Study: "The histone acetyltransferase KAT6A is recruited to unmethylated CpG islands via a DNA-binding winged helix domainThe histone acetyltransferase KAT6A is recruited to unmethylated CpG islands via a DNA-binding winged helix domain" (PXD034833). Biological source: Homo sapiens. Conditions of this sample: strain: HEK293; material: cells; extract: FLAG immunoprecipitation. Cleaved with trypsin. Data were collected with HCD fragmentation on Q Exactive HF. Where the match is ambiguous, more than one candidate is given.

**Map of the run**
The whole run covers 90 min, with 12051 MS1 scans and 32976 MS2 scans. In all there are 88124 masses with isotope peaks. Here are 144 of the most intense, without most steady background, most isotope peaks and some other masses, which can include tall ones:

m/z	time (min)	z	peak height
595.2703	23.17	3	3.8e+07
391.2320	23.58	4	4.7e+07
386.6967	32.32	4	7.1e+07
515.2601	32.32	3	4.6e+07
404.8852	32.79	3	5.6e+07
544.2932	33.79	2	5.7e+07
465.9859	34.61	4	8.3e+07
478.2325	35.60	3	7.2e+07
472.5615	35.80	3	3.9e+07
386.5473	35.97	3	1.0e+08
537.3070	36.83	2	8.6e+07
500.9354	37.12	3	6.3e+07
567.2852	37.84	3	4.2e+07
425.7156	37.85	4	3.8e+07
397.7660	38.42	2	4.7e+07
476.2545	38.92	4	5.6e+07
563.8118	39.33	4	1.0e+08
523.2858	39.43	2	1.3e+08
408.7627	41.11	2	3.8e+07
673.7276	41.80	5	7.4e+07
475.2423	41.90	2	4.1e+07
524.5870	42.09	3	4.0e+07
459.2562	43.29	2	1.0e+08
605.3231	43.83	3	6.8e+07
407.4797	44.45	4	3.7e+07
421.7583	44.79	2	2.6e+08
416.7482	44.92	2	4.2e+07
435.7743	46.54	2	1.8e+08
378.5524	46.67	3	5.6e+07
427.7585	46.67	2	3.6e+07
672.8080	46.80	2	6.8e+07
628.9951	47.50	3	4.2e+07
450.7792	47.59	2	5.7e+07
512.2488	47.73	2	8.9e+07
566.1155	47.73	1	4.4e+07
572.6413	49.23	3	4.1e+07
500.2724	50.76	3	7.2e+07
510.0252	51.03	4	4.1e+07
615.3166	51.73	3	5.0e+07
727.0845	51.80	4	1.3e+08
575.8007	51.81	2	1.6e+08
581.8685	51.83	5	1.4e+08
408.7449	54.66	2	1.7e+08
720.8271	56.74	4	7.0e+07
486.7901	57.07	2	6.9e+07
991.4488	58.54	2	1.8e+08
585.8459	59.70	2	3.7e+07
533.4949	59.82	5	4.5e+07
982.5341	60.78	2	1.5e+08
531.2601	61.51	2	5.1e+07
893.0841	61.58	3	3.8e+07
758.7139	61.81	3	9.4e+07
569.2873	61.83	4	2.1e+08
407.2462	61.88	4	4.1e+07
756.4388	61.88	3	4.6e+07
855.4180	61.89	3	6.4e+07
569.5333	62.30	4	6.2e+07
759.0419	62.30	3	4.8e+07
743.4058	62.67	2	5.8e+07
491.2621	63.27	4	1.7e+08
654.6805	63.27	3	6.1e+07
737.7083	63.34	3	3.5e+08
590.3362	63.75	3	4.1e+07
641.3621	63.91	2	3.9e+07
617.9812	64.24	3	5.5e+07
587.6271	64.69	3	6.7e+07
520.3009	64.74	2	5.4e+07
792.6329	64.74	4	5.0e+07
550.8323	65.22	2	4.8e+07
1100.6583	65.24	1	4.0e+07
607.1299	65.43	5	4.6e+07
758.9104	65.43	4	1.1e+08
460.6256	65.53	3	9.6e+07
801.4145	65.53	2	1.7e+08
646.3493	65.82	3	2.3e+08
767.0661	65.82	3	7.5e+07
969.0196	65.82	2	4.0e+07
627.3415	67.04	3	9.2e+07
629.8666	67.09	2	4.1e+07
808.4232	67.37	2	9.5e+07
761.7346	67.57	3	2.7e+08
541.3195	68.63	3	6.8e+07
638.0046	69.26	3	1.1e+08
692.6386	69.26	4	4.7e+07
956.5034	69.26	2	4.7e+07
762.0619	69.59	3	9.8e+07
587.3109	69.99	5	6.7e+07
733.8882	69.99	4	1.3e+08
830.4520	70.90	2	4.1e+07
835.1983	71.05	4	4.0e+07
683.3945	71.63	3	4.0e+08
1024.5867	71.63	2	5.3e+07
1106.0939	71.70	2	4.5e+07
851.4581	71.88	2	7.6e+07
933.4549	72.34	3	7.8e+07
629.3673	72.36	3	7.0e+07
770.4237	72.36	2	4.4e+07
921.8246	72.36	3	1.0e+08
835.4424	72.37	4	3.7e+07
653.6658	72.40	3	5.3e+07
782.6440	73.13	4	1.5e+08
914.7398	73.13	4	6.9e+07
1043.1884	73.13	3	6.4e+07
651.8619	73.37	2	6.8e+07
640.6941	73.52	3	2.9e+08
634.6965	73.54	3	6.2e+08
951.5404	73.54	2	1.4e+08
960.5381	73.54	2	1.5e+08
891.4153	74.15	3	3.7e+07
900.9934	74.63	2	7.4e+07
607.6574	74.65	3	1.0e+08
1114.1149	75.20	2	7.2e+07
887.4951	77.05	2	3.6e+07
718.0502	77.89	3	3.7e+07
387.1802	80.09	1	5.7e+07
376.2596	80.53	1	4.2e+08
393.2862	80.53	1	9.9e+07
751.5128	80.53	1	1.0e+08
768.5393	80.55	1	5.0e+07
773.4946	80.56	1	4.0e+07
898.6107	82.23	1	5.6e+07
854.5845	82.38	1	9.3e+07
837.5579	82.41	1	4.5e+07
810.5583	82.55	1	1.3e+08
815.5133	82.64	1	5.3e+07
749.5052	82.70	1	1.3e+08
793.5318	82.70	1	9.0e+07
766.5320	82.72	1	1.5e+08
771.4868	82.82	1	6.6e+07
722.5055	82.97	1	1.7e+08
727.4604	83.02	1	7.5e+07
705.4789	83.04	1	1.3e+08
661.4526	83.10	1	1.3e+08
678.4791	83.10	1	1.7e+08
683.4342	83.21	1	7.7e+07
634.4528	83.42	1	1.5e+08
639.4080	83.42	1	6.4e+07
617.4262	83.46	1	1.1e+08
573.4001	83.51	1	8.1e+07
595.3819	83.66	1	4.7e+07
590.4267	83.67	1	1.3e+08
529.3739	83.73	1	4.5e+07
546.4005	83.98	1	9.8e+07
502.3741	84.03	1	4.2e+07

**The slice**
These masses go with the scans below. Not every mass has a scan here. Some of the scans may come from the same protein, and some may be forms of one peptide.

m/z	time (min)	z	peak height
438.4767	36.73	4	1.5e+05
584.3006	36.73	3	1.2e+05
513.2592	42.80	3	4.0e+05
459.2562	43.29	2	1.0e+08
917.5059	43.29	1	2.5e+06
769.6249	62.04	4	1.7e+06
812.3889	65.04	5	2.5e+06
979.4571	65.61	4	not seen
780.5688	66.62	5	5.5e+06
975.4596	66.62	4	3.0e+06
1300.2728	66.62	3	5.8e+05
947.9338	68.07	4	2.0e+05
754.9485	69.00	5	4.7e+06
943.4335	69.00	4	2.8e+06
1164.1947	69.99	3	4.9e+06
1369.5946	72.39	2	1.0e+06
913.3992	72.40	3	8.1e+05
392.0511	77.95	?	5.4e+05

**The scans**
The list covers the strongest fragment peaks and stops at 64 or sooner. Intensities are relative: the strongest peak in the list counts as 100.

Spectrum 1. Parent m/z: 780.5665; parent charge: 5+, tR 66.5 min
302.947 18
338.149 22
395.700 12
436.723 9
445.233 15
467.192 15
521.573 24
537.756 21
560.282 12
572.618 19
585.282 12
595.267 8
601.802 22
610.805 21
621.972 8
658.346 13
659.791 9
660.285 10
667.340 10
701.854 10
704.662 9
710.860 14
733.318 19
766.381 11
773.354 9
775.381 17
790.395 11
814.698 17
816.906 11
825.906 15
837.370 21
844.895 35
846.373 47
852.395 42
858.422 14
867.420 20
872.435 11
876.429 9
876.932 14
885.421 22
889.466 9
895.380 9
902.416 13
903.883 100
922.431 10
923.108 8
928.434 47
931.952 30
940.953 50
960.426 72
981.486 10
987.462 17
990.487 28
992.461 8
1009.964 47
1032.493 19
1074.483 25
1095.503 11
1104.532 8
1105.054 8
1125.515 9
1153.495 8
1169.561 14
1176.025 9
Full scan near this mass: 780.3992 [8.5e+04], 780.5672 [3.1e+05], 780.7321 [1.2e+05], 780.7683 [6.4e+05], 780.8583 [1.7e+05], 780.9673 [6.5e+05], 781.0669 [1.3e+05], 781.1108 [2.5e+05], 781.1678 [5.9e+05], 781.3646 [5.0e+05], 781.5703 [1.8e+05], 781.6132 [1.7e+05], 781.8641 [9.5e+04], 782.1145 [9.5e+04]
First choice: KHHNSSVVTETISETTEVLDEPFEDSDSERPMPR 99%
Source protein: Histone acetyltransferase KAT6A (KAT6A, Q92794)
Peak labels:
302.947 18 none
338.149 22 none
395.700 12 b7^2+
436.723 9 y7^2+
445.233 15 b8^2+
467.192 15 none
521.573 24 y13^3+
537.756 21 y9^2+
560.282 12 b10^2+
572.618 19 none
585.282 12 none
595.267 8 y10^2+
601.802 22 b11-H2O^2+
610.805 21 b11^2+
621.972 8 none
658.346 13 b12-H2O^2+
659.791 9 y11^2+
660.285 10 none
667.340 10 b12^2+
701.854 10 b13-H2O^2+
704.662 9 none
710.860 14 b13^2+
733.318 19 y12^2+
766.381 11 b14-H2O^2+
773.354 9 b7-NH3
775.381 17 b14^2+
790.395 11 b7
814.698 17 none
816.906 11 b15-H2O^2+
825.906 15 b15^2+
837.370 21 y14-H2O^2+
844.895 35 none
846.373 47 y14^2+
852.395 42 none
858.422 14 none
867.420 20 b16-H2O^2+
872.435 11 y7
876.429 9 b16^2+
876.932 14 b16^2+ M+1
885.421 22 none
889.466 9 b8
895.380 9 y15-NH3^2+
902.416 13 none
903.883 100 y15^2+
922.431 10 none
923.108 8 none
928.434 47 none
931.952 30 b17-H2O^2+
940.953 50 b17^2+
960.426 72 y16^2+
981.486 10 b18-H2O^2+
987.462 17 y8
990.487 28 b18^2+
992.461 8 none
1009.964 47 y17^2+
1032.493 19 none
1074.483 25 y9
1095.503 11 none
1104.532 8 b20^2+
1105.054 8 none
1125.515 9 none
1153.495 8 none
1169.561 14 none
1176.025 9 none

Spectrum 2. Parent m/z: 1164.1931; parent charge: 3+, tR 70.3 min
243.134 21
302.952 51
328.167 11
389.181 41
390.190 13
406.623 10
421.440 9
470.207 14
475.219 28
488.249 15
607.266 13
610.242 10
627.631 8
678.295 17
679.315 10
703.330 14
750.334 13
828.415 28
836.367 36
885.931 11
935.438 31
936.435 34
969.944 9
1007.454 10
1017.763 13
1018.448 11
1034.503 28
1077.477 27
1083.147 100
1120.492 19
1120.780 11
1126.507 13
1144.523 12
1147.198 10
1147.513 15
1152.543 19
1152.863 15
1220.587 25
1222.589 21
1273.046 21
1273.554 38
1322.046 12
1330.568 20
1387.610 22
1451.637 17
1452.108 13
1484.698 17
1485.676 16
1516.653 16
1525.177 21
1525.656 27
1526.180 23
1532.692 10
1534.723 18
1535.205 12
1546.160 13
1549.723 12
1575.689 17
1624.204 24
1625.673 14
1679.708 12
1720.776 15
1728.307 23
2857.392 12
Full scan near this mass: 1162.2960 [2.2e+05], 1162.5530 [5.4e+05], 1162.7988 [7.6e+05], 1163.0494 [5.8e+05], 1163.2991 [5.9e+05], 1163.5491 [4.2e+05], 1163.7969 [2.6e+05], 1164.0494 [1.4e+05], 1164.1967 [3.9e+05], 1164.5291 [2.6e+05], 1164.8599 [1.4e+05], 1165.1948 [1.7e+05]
First choice: LEPTFEIDEEEEEEDENELFPREYFRR at M+1 90%
Source protein: Histone acetyltransferase KAT6A (KAT6A, Q92794)
Peak labels:
243.134 21 b2
302.952 51 none
328.167 11 none
389.181 41 none
390.190 13 none
406.623 10 none
421.440 9 none
470.207 14 none
475.219 28 none
488.249 15 none
607.266 13 none
610.242 10 none
627.631 8 none
678.295 17 none
679.315 10 none
703.330 14 none
750.334 13 none
828.415 28 y12^2+
836.367 36 none
885.931 11 y13^2+
935.438 31 none
936.435 34 none
969.944 9 none
1007.454 10 none
1017.763 13 none
1018.448 11 none
1034.503 28 none
1077.477 27 none
1083.147 100 y25^3+
1120.492 19 none
1120.780 11 none
1126.507 13 none
1144.523 12 none
1147.198 10 none
1147.513 15 none
1152.543 19 none
1152.863 15 none
1220.587 25 none
1222.589 21 none
1273.046 21 y19^2+
1273.554 38 y19^2+ M+1
1322.046 12 y20-NH3^2+
1330.568 20 y20^2+
1387.610 22 none
1451.637 17 y22^2+
1452.108 13 none
1484.698 17 none
1485.676 16 none
1516.653 16 y23-NH3^2+
1525.177 21 y23^2+
1525.656 27 none
1526.180 23 none
1532.692 10 none
1534.723 18 none
1535.205 12 none
1546.160 13 none
1549.723 12 none
1575.689 17 y24^2+
1624.204 24 y25^2+
1625.673 14 none
1679.708 12 y26-H2O^2+
1720.776 15 none
1728.307 23 none
2857.392 12 none

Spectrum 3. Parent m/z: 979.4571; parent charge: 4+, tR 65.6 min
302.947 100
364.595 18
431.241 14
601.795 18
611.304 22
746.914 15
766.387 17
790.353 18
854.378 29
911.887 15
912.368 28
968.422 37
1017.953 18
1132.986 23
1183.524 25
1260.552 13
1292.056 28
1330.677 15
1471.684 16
Against scan 1, the neutral mass is about 16.00 Da heavier. Shifted by that mass, divided by the ion's charge: that scan's y14^2+ to 854.38, y15^2+ to 911.89, y16^2+ to 968.42, y17^2+ to 1017.95.
First choice: KHHNSSVVTETISETTEVLDEPFEDSDSERPM[Oxidation]PR 60%
Source protein: Histone acetyltransferase KAT6A (KAT6A, Q92794), if the peptide is right
Peak labels:
302.947 100 none
364.595 18 none
431.241 14 none
601.795 18 b11-H2O^2+
611.304 22 none
746.914 15 none
766.387 17 b14-H2O^2+
790.353 18 none
854.378 29 y14^2+
911.887 15 y15^2+
912.368 28 none
968.422 37 y16^2+
1017.953 18 y17^2+
1132.986 23 y19^2+
1183.524 25 y20^2+
1260.552 13 none
1292.056 28 none
1330.677 15 none
1471.684 16 none

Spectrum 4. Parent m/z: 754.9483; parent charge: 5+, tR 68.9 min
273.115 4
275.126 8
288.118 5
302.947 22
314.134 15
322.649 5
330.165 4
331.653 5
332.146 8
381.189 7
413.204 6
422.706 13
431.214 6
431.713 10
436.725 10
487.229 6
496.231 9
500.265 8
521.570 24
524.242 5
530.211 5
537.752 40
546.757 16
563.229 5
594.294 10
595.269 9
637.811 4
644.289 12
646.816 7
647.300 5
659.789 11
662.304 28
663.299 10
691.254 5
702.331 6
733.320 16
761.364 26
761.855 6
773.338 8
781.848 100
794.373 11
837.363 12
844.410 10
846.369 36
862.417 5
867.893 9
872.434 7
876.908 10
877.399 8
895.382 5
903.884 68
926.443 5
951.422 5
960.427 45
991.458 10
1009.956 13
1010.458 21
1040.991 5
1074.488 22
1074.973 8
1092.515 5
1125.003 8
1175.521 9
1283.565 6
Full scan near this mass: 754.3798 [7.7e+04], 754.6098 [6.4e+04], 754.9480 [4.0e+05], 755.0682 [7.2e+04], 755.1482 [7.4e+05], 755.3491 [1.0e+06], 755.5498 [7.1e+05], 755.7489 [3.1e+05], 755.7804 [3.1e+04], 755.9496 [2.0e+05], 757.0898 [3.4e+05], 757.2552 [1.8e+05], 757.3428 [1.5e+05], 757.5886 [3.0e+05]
Against scan 1, this peptide measures about 128.09 Da lighter. The peaks in common include that scan's y10^2+, y11^2+, y12^2+, y13^3+, y14^2+, y15^2+, y16^2+ and y17^2+. Moved by the same mass, divided by the ion's charge: that scan's b7 to 662.30 (b6 here), b7^2+ to 331.65 (b6^2+ here), b8 to 761.36 (b7 here), b8^2+ to 381.19 (b7^2+ here), b10^2+ to 496.23 (b9^2+ here).
First choice: HHNSSVVTETISETTEVLDEPFEDSDSERPMPR 99%
Source protein: Histone acetyltransferase KAT6A (KAT6A, Q92794)
Peak labels:
273.115 4 b5-H2O^2+
275.126 8 b2
288.118 5 none
302.947 22 none
314.134 15 int(TET-H2O)
322.649 5 b6-H2O^2+
330.165 4 int(VTE)
331.653 5 b6^2+
332.146 8 int(TET)
381.189 7 b7^2+
413.204 6 none
422.706 13 b8-H2O^2+
431.214 6 int(VTET)
431.713 10 b8^2+
436.725 10 y7^2+
487.229 6 b9-H2O^2+
496.231 9 b9^2+
500.265 8 y4
521.570 24 y13^3+
524.242 5 none
530.211 5 none
537.752 40 y9^2+
546.757 16 b10^2+
563.229 5 b5
594.294 10 b11-H2O^2+
595.269 9 y10^2+
637.811 4 b12-H2O^2+
644.289 12 b6-H2O
646.816 7 b12^2+
647.300 5 none
659.789 11 y11^2+
662.304 28 b6
663.299 10 none
691.254 5 int(PFEDSD)
702.331 6 b13-H2O^2+
733.320 16 y12^2+
761.364 26 b7
761.855 6 b14^2+
773.338 8 y13-NH3^2+
781.848 100 y13^2+
794.373 11 none
837.363 12 y14-H2O^2+
844.410 10 b8-H2O
846.369 36 y14^2+
862.417 5 b8
867.893 9 b16-H2O^2+
872.434 7 y7
876.908 10 b16^2+
877.399 8 none
895.382 5 y15-NH3^2+
903.884 68 y15^2+
926.443 5 b17^2+
951.422 5 y16-H2O^2+
960.427 45 y16^2+
991.458 10 b9
1009.956 13 y17^2+
1010.458 21 y17^2+ M+1
1040.991 5 none
1074.488 22 y9
1074.973 8 none
1092.515 5 b10
1125.003 8 y19^2+
1175.521 9 y20^2+
1283.565 6 y22^2+

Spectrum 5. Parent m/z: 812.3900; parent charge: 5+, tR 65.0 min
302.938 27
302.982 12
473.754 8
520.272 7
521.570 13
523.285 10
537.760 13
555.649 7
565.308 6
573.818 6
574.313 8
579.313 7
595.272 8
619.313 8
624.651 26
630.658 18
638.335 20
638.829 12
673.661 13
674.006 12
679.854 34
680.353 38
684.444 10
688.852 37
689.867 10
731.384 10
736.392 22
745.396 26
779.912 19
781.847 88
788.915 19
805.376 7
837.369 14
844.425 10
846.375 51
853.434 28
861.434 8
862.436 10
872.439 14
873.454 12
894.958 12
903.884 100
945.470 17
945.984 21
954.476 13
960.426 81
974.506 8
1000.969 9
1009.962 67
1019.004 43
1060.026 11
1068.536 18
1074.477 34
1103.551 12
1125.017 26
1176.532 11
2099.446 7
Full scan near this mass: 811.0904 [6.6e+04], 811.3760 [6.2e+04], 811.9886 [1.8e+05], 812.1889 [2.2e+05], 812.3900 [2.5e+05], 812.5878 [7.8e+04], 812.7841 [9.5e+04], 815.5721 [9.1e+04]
First choice: RKHHNSSVVTETISETTEVLDEPFEDSDSERPMPR at M+3 99%
Source protein: Histone acetyltransferase KAT6A (KAT6A, Q92794)
Peak labels:
302.938 27 none
302.982 12 none
473.754 8 b8^2+
520.272 7 none
521.570 13 y13^3+
523.285 10 b9^2+
537.760 13 y9^2+
555.649 7 none
565.308 6 b10-NH3^2+
573.818 6 b10^2+
574.313 8 none
579.313 7 none
595.272 8 y10^2+
619.313 8 none
624.651 26 none
630.658 18 none
638.335 20 b11^2+
638.829 12 none
673.661 13 none
674.006 12 none
679.854 34 b12-H2O^2+
680.353 38 b12-NH3^2+
684.444 10 none
688.852 37 b12^2+
689.867 10 none
731.384 10 none
736.392 22 b13-H2O^2+
745.396 26 b13^2+
779.912 19 b14-H2O^2+
781.847 88 y13^2+
788.915 19 b14^2+
805.376 7 none
837.369 14 y14-H2O^2+
844.425 10 b15-H2O^2+
846.375 51 y14^2+
853.434 28 b15^2+
861.434 8 none
862.436 10 none
872.439 14 y7
873.454 12 none
894.958 12 b16-H2O^2+
903.884 100 y15^2+
945.470 17 b17-H2O^2+
945.984 21 b17-NH3^2+
954.476 13 b17^2+
960.426 81 y16^2+
974.506 8 none
1000.969 9 y17-H2O^2+
1009.962 67 y17^2+
1019.004 43 b18^2+
1060.026 11 b19-NH3^2+
1068.536 18 b19^2+
1074.477 34 y18^2+
1103.551 12 none
1125.017 26 y19^2+
1176.532 11 none
2099.446 7 none

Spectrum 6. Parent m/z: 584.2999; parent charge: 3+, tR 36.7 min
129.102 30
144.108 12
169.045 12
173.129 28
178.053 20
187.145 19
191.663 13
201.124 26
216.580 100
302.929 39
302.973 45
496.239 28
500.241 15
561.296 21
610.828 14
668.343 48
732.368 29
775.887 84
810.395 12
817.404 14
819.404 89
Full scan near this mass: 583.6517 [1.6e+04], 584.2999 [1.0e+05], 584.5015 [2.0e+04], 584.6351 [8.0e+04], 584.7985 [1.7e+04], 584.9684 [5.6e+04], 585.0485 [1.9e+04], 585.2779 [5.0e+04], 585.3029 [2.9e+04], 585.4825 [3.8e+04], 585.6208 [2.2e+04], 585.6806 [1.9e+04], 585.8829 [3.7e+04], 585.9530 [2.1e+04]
First choice: LSSQDVLRC[Carbamidomethyl]QSSSKR 90%
Source protein: Histone acetyltransferase KAT6A (KAT6A, Q92794)
Peak labels:
129.102 30 none
144.108 12 none
169.045 12 none
173.129 28 a2
178.053 20 none
187.145 19 none
191.663 13 none
201.124 26 b2
216.580 100 none
302.929 39 none
302.973 45 none
496.239 28 y8-NH3^2+
500.241 15 none
561.296 21 y9^2+
610.828 14 y10^2+
668.343 48 y11^2+
732.368 29 y12^2+
775.887 84 y13^2+
810.395 12 y14-H2O^2+
817.404 14 none
819.404 89 y14^2+

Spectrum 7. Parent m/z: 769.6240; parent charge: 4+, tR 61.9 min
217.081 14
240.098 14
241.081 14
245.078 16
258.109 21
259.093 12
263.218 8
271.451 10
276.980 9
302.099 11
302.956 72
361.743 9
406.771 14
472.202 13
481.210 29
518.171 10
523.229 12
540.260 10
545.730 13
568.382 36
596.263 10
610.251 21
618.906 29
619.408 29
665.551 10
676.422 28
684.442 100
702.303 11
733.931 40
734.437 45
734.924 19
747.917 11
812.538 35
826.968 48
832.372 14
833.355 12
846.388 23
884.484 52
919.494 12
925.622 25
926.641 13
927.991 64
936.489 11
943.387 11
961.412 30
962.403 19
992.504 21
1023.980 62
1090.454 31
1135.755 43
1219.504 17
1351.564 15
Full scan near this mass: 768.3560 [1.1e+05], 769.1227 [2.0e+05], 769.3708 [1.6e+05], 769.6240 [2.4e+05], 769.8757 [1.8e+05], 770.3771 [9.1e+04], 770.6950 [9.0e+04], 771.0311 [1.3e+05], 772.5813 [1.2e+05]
First choice: KSKDEEEDEESDDADDTPILKPVSLLR at M+2 99%
Source protein: Histone acetyltransferase KAT6A (KAT6A, Q92794)
Peak labels:
217.081 14 int(ES)
240.098 14 none
241.081 14 int(EE-H2O)
245.078 16 int(DE)
258.109 21 none
259.093 12 int(EE)
263.218 8 none
271.451 10 none
276.980 9 none
302.099 11 int(DDA)
302.956 72 none
361.743 9 none
406.771 14 y7^2+
472.202 13 b8-H2O^2+
481.210 29 b8^2+
518.171 10 none
523.229 12 none
540.260 10 none
545.730 13 b9^2+
568.382 36 y10^2+
596.263 10 none
610.251 21 b10^2+
618.906 29 y11^2+
619.408 29 y11^2+ M+1
665.551 10 none
676.422 28 y12^2+
684.442 100 y6
702.303 11 none
733.931 40 y13^2+
734.437 45 y13^2+ M+1
734.924 19 none
747.917 11 none
812.538 35 y7
826.968 48 y15^2+
832.372 14 none
833.355 12 none
846.388 23 b7
884.484 52 y16^2+
919.494 12 y17-NH3^2+
925.622 25 y8
926.641 13 none
927.991 64 y17^2+
936.489 11 none
943.387 11 b8-H2O
961.412 30 b8
962.403 19 none
992.504 21 y18^2+
1023.980 62 none
1090.454 31 b9
1135.755 43 y10
1219.504 17 b10
1351.564 15 none

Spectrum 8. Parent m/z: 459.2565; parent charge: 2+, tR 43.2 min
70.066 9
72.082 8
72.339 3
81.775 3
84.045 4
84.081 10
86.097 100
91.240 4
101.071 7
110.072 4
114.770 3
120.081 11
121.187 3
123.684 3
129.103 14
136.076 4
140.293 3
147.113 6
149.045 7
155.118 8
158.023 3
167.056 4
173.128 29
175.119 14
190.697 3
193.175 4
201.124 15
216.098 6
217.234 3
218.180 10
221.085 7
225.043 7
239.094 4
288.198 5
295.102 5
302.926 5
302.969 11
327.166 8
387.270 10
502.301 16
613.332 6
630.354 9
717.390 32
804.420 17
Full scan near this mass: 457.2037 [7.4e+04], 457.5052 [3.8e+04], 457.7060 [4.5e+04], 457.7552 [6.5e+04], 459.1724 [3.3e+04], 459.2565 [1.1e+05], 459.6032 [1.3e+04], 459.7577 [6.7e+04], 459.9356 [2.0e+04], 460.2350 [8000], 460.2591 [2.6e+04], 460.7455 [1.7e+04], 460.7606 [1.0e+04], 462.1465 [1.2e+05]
First choice: LSSQDVLR 99%
Source protein: Histone acetyltransferase KAT6A (KAT6A, Q92794)
Peak labels:
70.066 9 none
72.082 8 V immonium
72.339 3 none
81.775 3 none
84.045 4 Q-NH3 immonium
84.081 10 none
86.097 100 L/I immonium
91.240 4 none
101.071 7 Q immonium
110.072 4 none
114.770 3 none
120.081 11 none
121.187 3 none
123.684 3 none
129.103 14 none
136.076 4 none
140.293 3 none
147.113 6 none
149.045 7 none
155.118 8 none
158.023 3 none
167.056 4 none
173.128 29 a2
175.119 14 y1
190.697 3 none
193.175 4 none
201.124 15 b2
216.098 6 int(SQ)
217.234 3 none
218.180 10 none
221.085 7 none
225.043 7 none
239.094 4 none
288.198 5 y2
295.102 5 none
302.926 5 none
302.969 11 none
327.166 8 none
387.270 10 y3
502.301 16 y4
613.332 6 y5-NH3
630.354 9 y5
717.390 32 y6
804.420 17 y7

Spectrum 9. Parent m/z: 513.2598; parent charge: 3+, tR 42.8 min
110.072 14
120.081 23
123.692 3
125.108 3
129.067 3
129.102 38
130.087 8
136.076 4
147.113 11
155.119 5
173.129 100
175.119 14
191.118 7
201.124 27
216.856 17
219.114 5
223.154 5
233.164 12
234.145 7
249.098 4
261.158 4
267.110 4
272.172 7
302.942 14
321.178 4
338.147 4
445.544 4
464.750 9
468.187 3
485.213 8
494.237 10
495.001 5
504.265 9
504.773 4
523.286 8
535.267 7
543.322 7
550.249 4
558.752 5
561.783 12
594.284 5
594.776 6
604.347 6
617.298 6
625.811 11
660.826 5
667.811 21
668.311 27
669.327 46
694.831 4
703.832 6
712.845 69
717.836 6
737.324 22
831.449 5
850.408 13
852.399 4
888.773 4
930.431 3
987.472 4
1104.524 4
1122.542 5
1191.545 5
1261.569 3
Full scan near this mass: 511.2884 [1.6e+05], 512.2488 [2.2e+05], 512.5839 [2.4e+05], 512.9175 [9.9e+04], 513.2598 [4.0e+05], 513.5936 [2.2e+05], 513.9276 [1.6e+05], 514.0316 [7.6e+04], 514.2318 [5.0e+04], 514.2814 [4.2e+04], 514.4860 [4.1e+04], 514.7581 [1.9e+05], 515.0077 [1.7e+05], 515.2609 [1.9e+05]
Against scan 6, this peptide measures about 213.12 Da lighter. Recurring here: scan 6's b2. Moved by the same mass, divided by the ion's charge: scan 6's y10^2+ to 504.27 (y9^2+ here), y11^2+ to 561.78 (y10^2+ here), y12^2+ to 625.81 (y11^2+ here), y13^2+ to 669.33 (y12^2+ here), y14^2+ to 712.85 (y13^2+ here).
First choice: LSSQDVLRCQSSSK 99%
Source protein: Histone acetyltransferase KAT6A (KAT6A, Q92794)
Peak labels:
110.072 14 none
120.081 23 none
123.692 3 none
125.108 3 none
129.067 3 none
129.102 38 y1-H2O
130.087 8 y1-NH3
136.076 4 none
147.113 11 y1
155.119 5 none
173.129 100 a2
175.119 14 none
191.118 7 none
201.124 27 b2
216.856 17 none
219.114 5 none
223.154 5 none
233.164 12 none
234.145 7 y2
249.098 4 none
261.158 4 none
267.110 4 none
272.172 7 none
302.942 14 none
321.178 4 y3
338.147 4 none
445.544 4 none
464.750 9 none
468.187 3 none
485.213 8 none
494.237 10 none
495.001 5 none
504.265 9 y9^2+
504.773 4 none
523.286 8 none
535.267 7 none
543.322 7 none
550.249 4 none
558.752 5 none
561.783 12 y10^2+
594.284 5 none
594.776 6 none
604.347 6 none
617.298 6 y11-NH3^2+
625.811 11 y11^2+
660.826 5 none
667.811 21 none
668.311 27 none
669.327 46 y12^2+
694.831 4 none
703.832 6 y13-H2O^2+
712.845 69 y13^2+
717.836 6 none
737.324 22 none
831.449 5 none
850.408 13 none
852.399 4 none
888.773 4 none
930.431 3 none
987.472 4 none
1104.524 4 none
1122.542 5 none
1191.545 5 none
1261.569 3 none

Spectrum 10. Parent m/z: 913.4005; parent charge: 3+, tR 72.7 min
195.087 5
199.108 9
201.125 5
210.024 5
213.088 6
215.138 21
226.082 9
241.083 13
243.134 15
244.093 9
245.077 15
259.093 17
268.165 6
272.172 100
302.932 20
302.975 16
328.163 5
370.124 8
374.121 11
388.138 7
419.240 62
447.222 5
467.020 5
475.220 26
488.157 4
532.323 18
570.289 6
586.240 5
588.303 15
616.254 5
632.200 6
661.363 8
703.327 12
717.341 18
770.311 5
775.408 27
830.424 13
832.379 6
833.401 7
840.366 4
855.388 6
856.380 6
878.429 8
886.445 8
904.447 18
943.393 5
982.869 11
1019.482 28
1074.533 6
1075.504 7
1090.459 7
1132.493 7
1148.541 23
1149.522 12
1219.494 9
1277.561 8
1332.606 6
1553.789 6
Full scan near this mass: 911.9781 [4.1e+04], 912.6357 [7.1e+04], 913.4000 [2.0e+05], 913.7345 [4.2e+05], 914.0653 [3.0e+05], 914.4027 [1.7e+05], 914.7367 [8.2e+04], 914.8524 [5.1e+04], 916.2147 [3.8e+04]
First choice: LEPTFEIDEEEEEEDENELFPR 99%
Source protein: Histone acetyltransferase KAT6A (KAT6A, Q92794)
Peak labels:
195.087 5 none
199.108 9 int(PT)
201.125 5 none
210.024 5 none
213.088 6 none
215.138 21 a2
226.082 9 int(EN-H2O)
241.083 13 int(EE-H2O)
243.134 15 b2
244.093 9 int(EN)
245.077 15 int(DE)
259.093 17 int(EE)
268.165 6 none
272.172 100 y2
302.932 20 none
302.975 16 none
328.163 5 none
370.124 8 none
374.121 11 int(DEE)
388.138 7 none
419.240 62 y3
447.222 5 none
467.020 5 none
475.220 26 int(EPTF)
488.157 4 none
532.323 18 y4
570.289 6 b5-H2O
586.240 5 none
588.303 15 b5
616.254 5 none
632.200 6 none
661.363 8 y5
703.327 12 int(PTFEID)
717.341 18 b6
770.311 5 none
775.408 27 y6
830.424 13 b7
832.379 6 none
833.401 7 none
840.366 4 none
855.388 6 none
856.380 6 none
878.429 8 none
886.445 8 y7-H2O
904.447 18 y7
943.393 5 none
982.869 11 none
1019.482 28 y8
1074.533 6 none
1075.504 7 none
1090.459 7 none
1132.493 7 none
1148.541 23 y9
1149.522 12 none
1219.494 9 none
1277.561 8 y10
1332.606 6 b11
1553.789 6 none

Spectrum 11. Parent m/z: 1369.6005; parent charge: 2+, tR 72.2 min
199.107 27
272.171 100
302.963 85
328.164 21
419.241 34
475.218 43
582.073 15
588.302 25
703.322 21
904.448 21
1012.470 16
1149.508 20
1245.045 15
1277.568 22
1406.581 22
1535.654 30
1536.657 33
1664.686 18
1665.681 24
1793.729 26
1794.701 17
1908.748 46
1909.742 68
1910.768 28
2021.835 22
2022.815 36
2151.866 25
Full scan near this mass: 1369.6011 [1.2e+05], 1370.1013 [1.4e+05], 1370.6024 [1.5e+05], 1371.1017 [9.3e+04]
Same neutral mass as scan 10, at another charge. Recurring here: that scan's b5, y2, y3, y7 and y10.
First choice: LEPTFEIDEEEEEEDENELFPR 99%
Source protein: Histone acetyltransferase KAT6A (KAT6A, Q92794)
Peak labels:
199.107 27 int(PT)
272.171 100 y2
302.963 85 none
328.164 21 none
419.241 34 y3
475.218 43 int(EPTF)
582.073 15 none
588.302 25 b5
703.322 21 none
904.448 21 y7
1012.470 16 none
1149.508 20 none
1245.045 15 none
1277.568 22 y10
1406.581 22 none
1535.654 30 y12
1536.657 33 y12 M+1
1664.686 18 y13
1665.681 24 y13 M+1
1793.729 26 y14
1794.701 17 none
1908.748 46 y15
1909.742 68 y15 M+1
1910.768 28 none
2021.835 22 y16
2022.815 36 none
2151.866 25 none

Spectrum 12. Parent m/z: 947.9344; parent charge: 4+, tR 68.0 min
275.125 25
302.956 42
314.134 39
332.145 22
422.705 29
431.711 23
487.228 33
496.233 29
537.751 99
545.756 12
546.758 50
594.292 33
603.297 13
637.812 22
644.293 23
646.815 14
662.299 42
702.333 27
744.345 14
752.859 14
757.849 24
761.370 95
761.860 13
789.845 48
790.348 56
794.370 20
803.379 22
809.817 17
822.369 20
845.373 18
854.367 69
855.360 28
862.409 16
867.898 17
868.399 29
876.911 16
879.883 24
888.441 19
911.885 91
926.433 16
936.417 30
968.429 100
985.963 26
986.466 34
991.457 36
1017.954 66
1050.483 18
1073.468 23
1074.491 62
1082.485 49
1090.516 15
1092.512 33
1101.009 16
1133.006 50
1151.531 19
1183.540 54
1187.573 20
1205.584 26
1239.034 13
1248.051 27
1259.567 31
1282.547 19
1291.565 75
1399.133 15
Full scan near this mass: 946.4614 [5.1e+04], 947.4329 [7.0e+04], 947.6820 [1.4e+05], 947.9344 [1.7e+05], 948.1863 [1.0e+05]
First choice: HHNSSVVTETISETTEVLDEPFEDSDSERPM[Oxidation]PR at M+2 95%
Source protein: Histone acetyltransferase KAT6A (KAT6A, Q92794)
Peak labels:
275.125 25 b2
302.956 42 none
314.134 39 int(TET-H2O)
332.145 22 int(TET)
422.705 29 b8-H2O^2+
431.711 23 b8^2+
487.228 33 b9-H2O^2+
496.233 29 b9^2+
537.751 99 b10-H2O^2+
545.756 12 y9^2+
546.758 50 b10^2+
594.292 33 b11-H2O^2+
603.297 13 b11^2+
637.812 22 b12-H2O^2+
644.293 23 b6-H2O
646.815 14 b12^2+
662.299 42 b6
702.333 27 b13-H2O^2+
744.345 14 b7-NH3
752.859 14 b14-H2O^2+
757.849 24 y13-CH4SO^2+
761.370 95 b7
761.860 13 b14^2+
789.845 48 y13^2+
790.348 56 y13^2+ M+1
794.370 20 none
803.379 22 b15-H2O^2+
809.817 17 none
822.369 20 y14-CH4SO^2+
845.373 18 y14-H2O^2+
854.367 69 y14^2+
855.360 28 none
862.409 16 b8
867.898 17 b16-H2O^2+
868.399 29 b16-NH3^2+
876.911 16 b16^2+
879.883 24 y15-CH4SO^2+
888.441 19 y7
911.885 91 y15^2+
926.433 16 b17^2+
936.417 30 none
968.429 100 y16^2+
985.963 26 y17-CH4SO^2+
986.466 34 y17-CH4SO^2+ M+1
991.457 36 b9
1017.954 66 y17^2+
1050.483 18 y18-CH4SO^2+
1073.468 23 y9-NH3
1074.491 62 b10-H2O
1082.485 49 y18^2+
1090.516 15 y9
1092.512 33 b10
1101.009 16 y19-CH4SO^2+
1133.006 50 y19^2+
1151.531 19 y20-CH4SO^2+
1183.540 54 y20^2+
1187.573 20 b11-H2O
1205.584 26 b11
1239.034 13 y21-H2O^2+
1248.051 27 y21^2+
1259.567 31 y22-CH4SO^2+
1282.547 19 y22-H2O^2+
1291.565 75 y22^2+
1399.133 15 none

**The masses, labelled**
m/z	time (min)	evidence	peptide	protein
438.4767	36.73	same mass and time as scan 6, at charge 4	LSSQDVLRC[Carbamidomethyl]QSSSKR	KAT6A
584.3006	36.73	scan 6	LSSQDVLRC[Carbamidomethyl]QSSSKR	KAT6A
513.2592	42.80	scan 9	LSSQDVLRCQSSSK	KAT6A
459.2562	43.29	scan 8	LSSQDVLR	KAT6A
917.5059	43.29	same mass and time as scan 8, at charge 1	LSSQDVLR	KAT6A
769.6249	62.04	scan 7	KSKDEEEDEESDDADDTPILKPVSLLR at M+2	KAT6A
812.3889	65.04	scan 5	RKHHNSSVVTETISETTEVLDEPFEDSDSERPMPR at M+3	KAT6A
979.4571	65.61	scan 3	KHHNSSVVTETISETTEVLDEPFEDSDSERPM[Oxidation]PR (uncertain)	KAT6A, if the peptide is right
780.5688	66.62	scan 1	KHHNSSVVTETISETTEVLDEPFEDSDSERPMPR	KAT6A
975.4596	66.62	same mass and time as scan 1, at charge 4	KHHNSSVVTETISETTEVLDEPFEDSDSERPMPR	KAT6A
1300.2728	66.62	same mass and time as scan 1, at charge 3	KHHNSSVVTETISETTEVLDEPFEDSDSERPMPR	KAT6A
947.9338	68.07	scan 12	HHNSSVVTETISETTEVLDEPFEDSDSERPM[Oxidation]PR at M+2	KAT6A
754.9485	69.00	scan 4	HHNSSVVTETISETTEVLDEPFEDSDSERPMPR	KAT6A
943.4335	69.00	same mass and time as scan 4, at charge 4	HHNSSVVTETISETTEVLDEPFEDSDSERPMPR	KAT6A
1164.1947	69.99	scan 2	LEPTFEIDEEEEEEDENELFPREYFRR at M+1	KAT6A
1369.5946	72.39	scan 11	LEPTFEIDEEEEEEDENELFPR	KAT6A
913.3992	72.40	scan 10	LEPTFEIDEEEEEEDENELFPR	KAT6A
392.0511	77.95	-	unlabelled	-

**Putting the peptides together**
- Scans 1, 2, 4, 5, 6, 7, 8, 9, 10, 11 and 12: 9 peptides of Histone acetyltransferase KAT6A (KAT6A, Q92794). These scans cover residues 1026-1129 of its 2004 residues. Scan 3 may belong here too.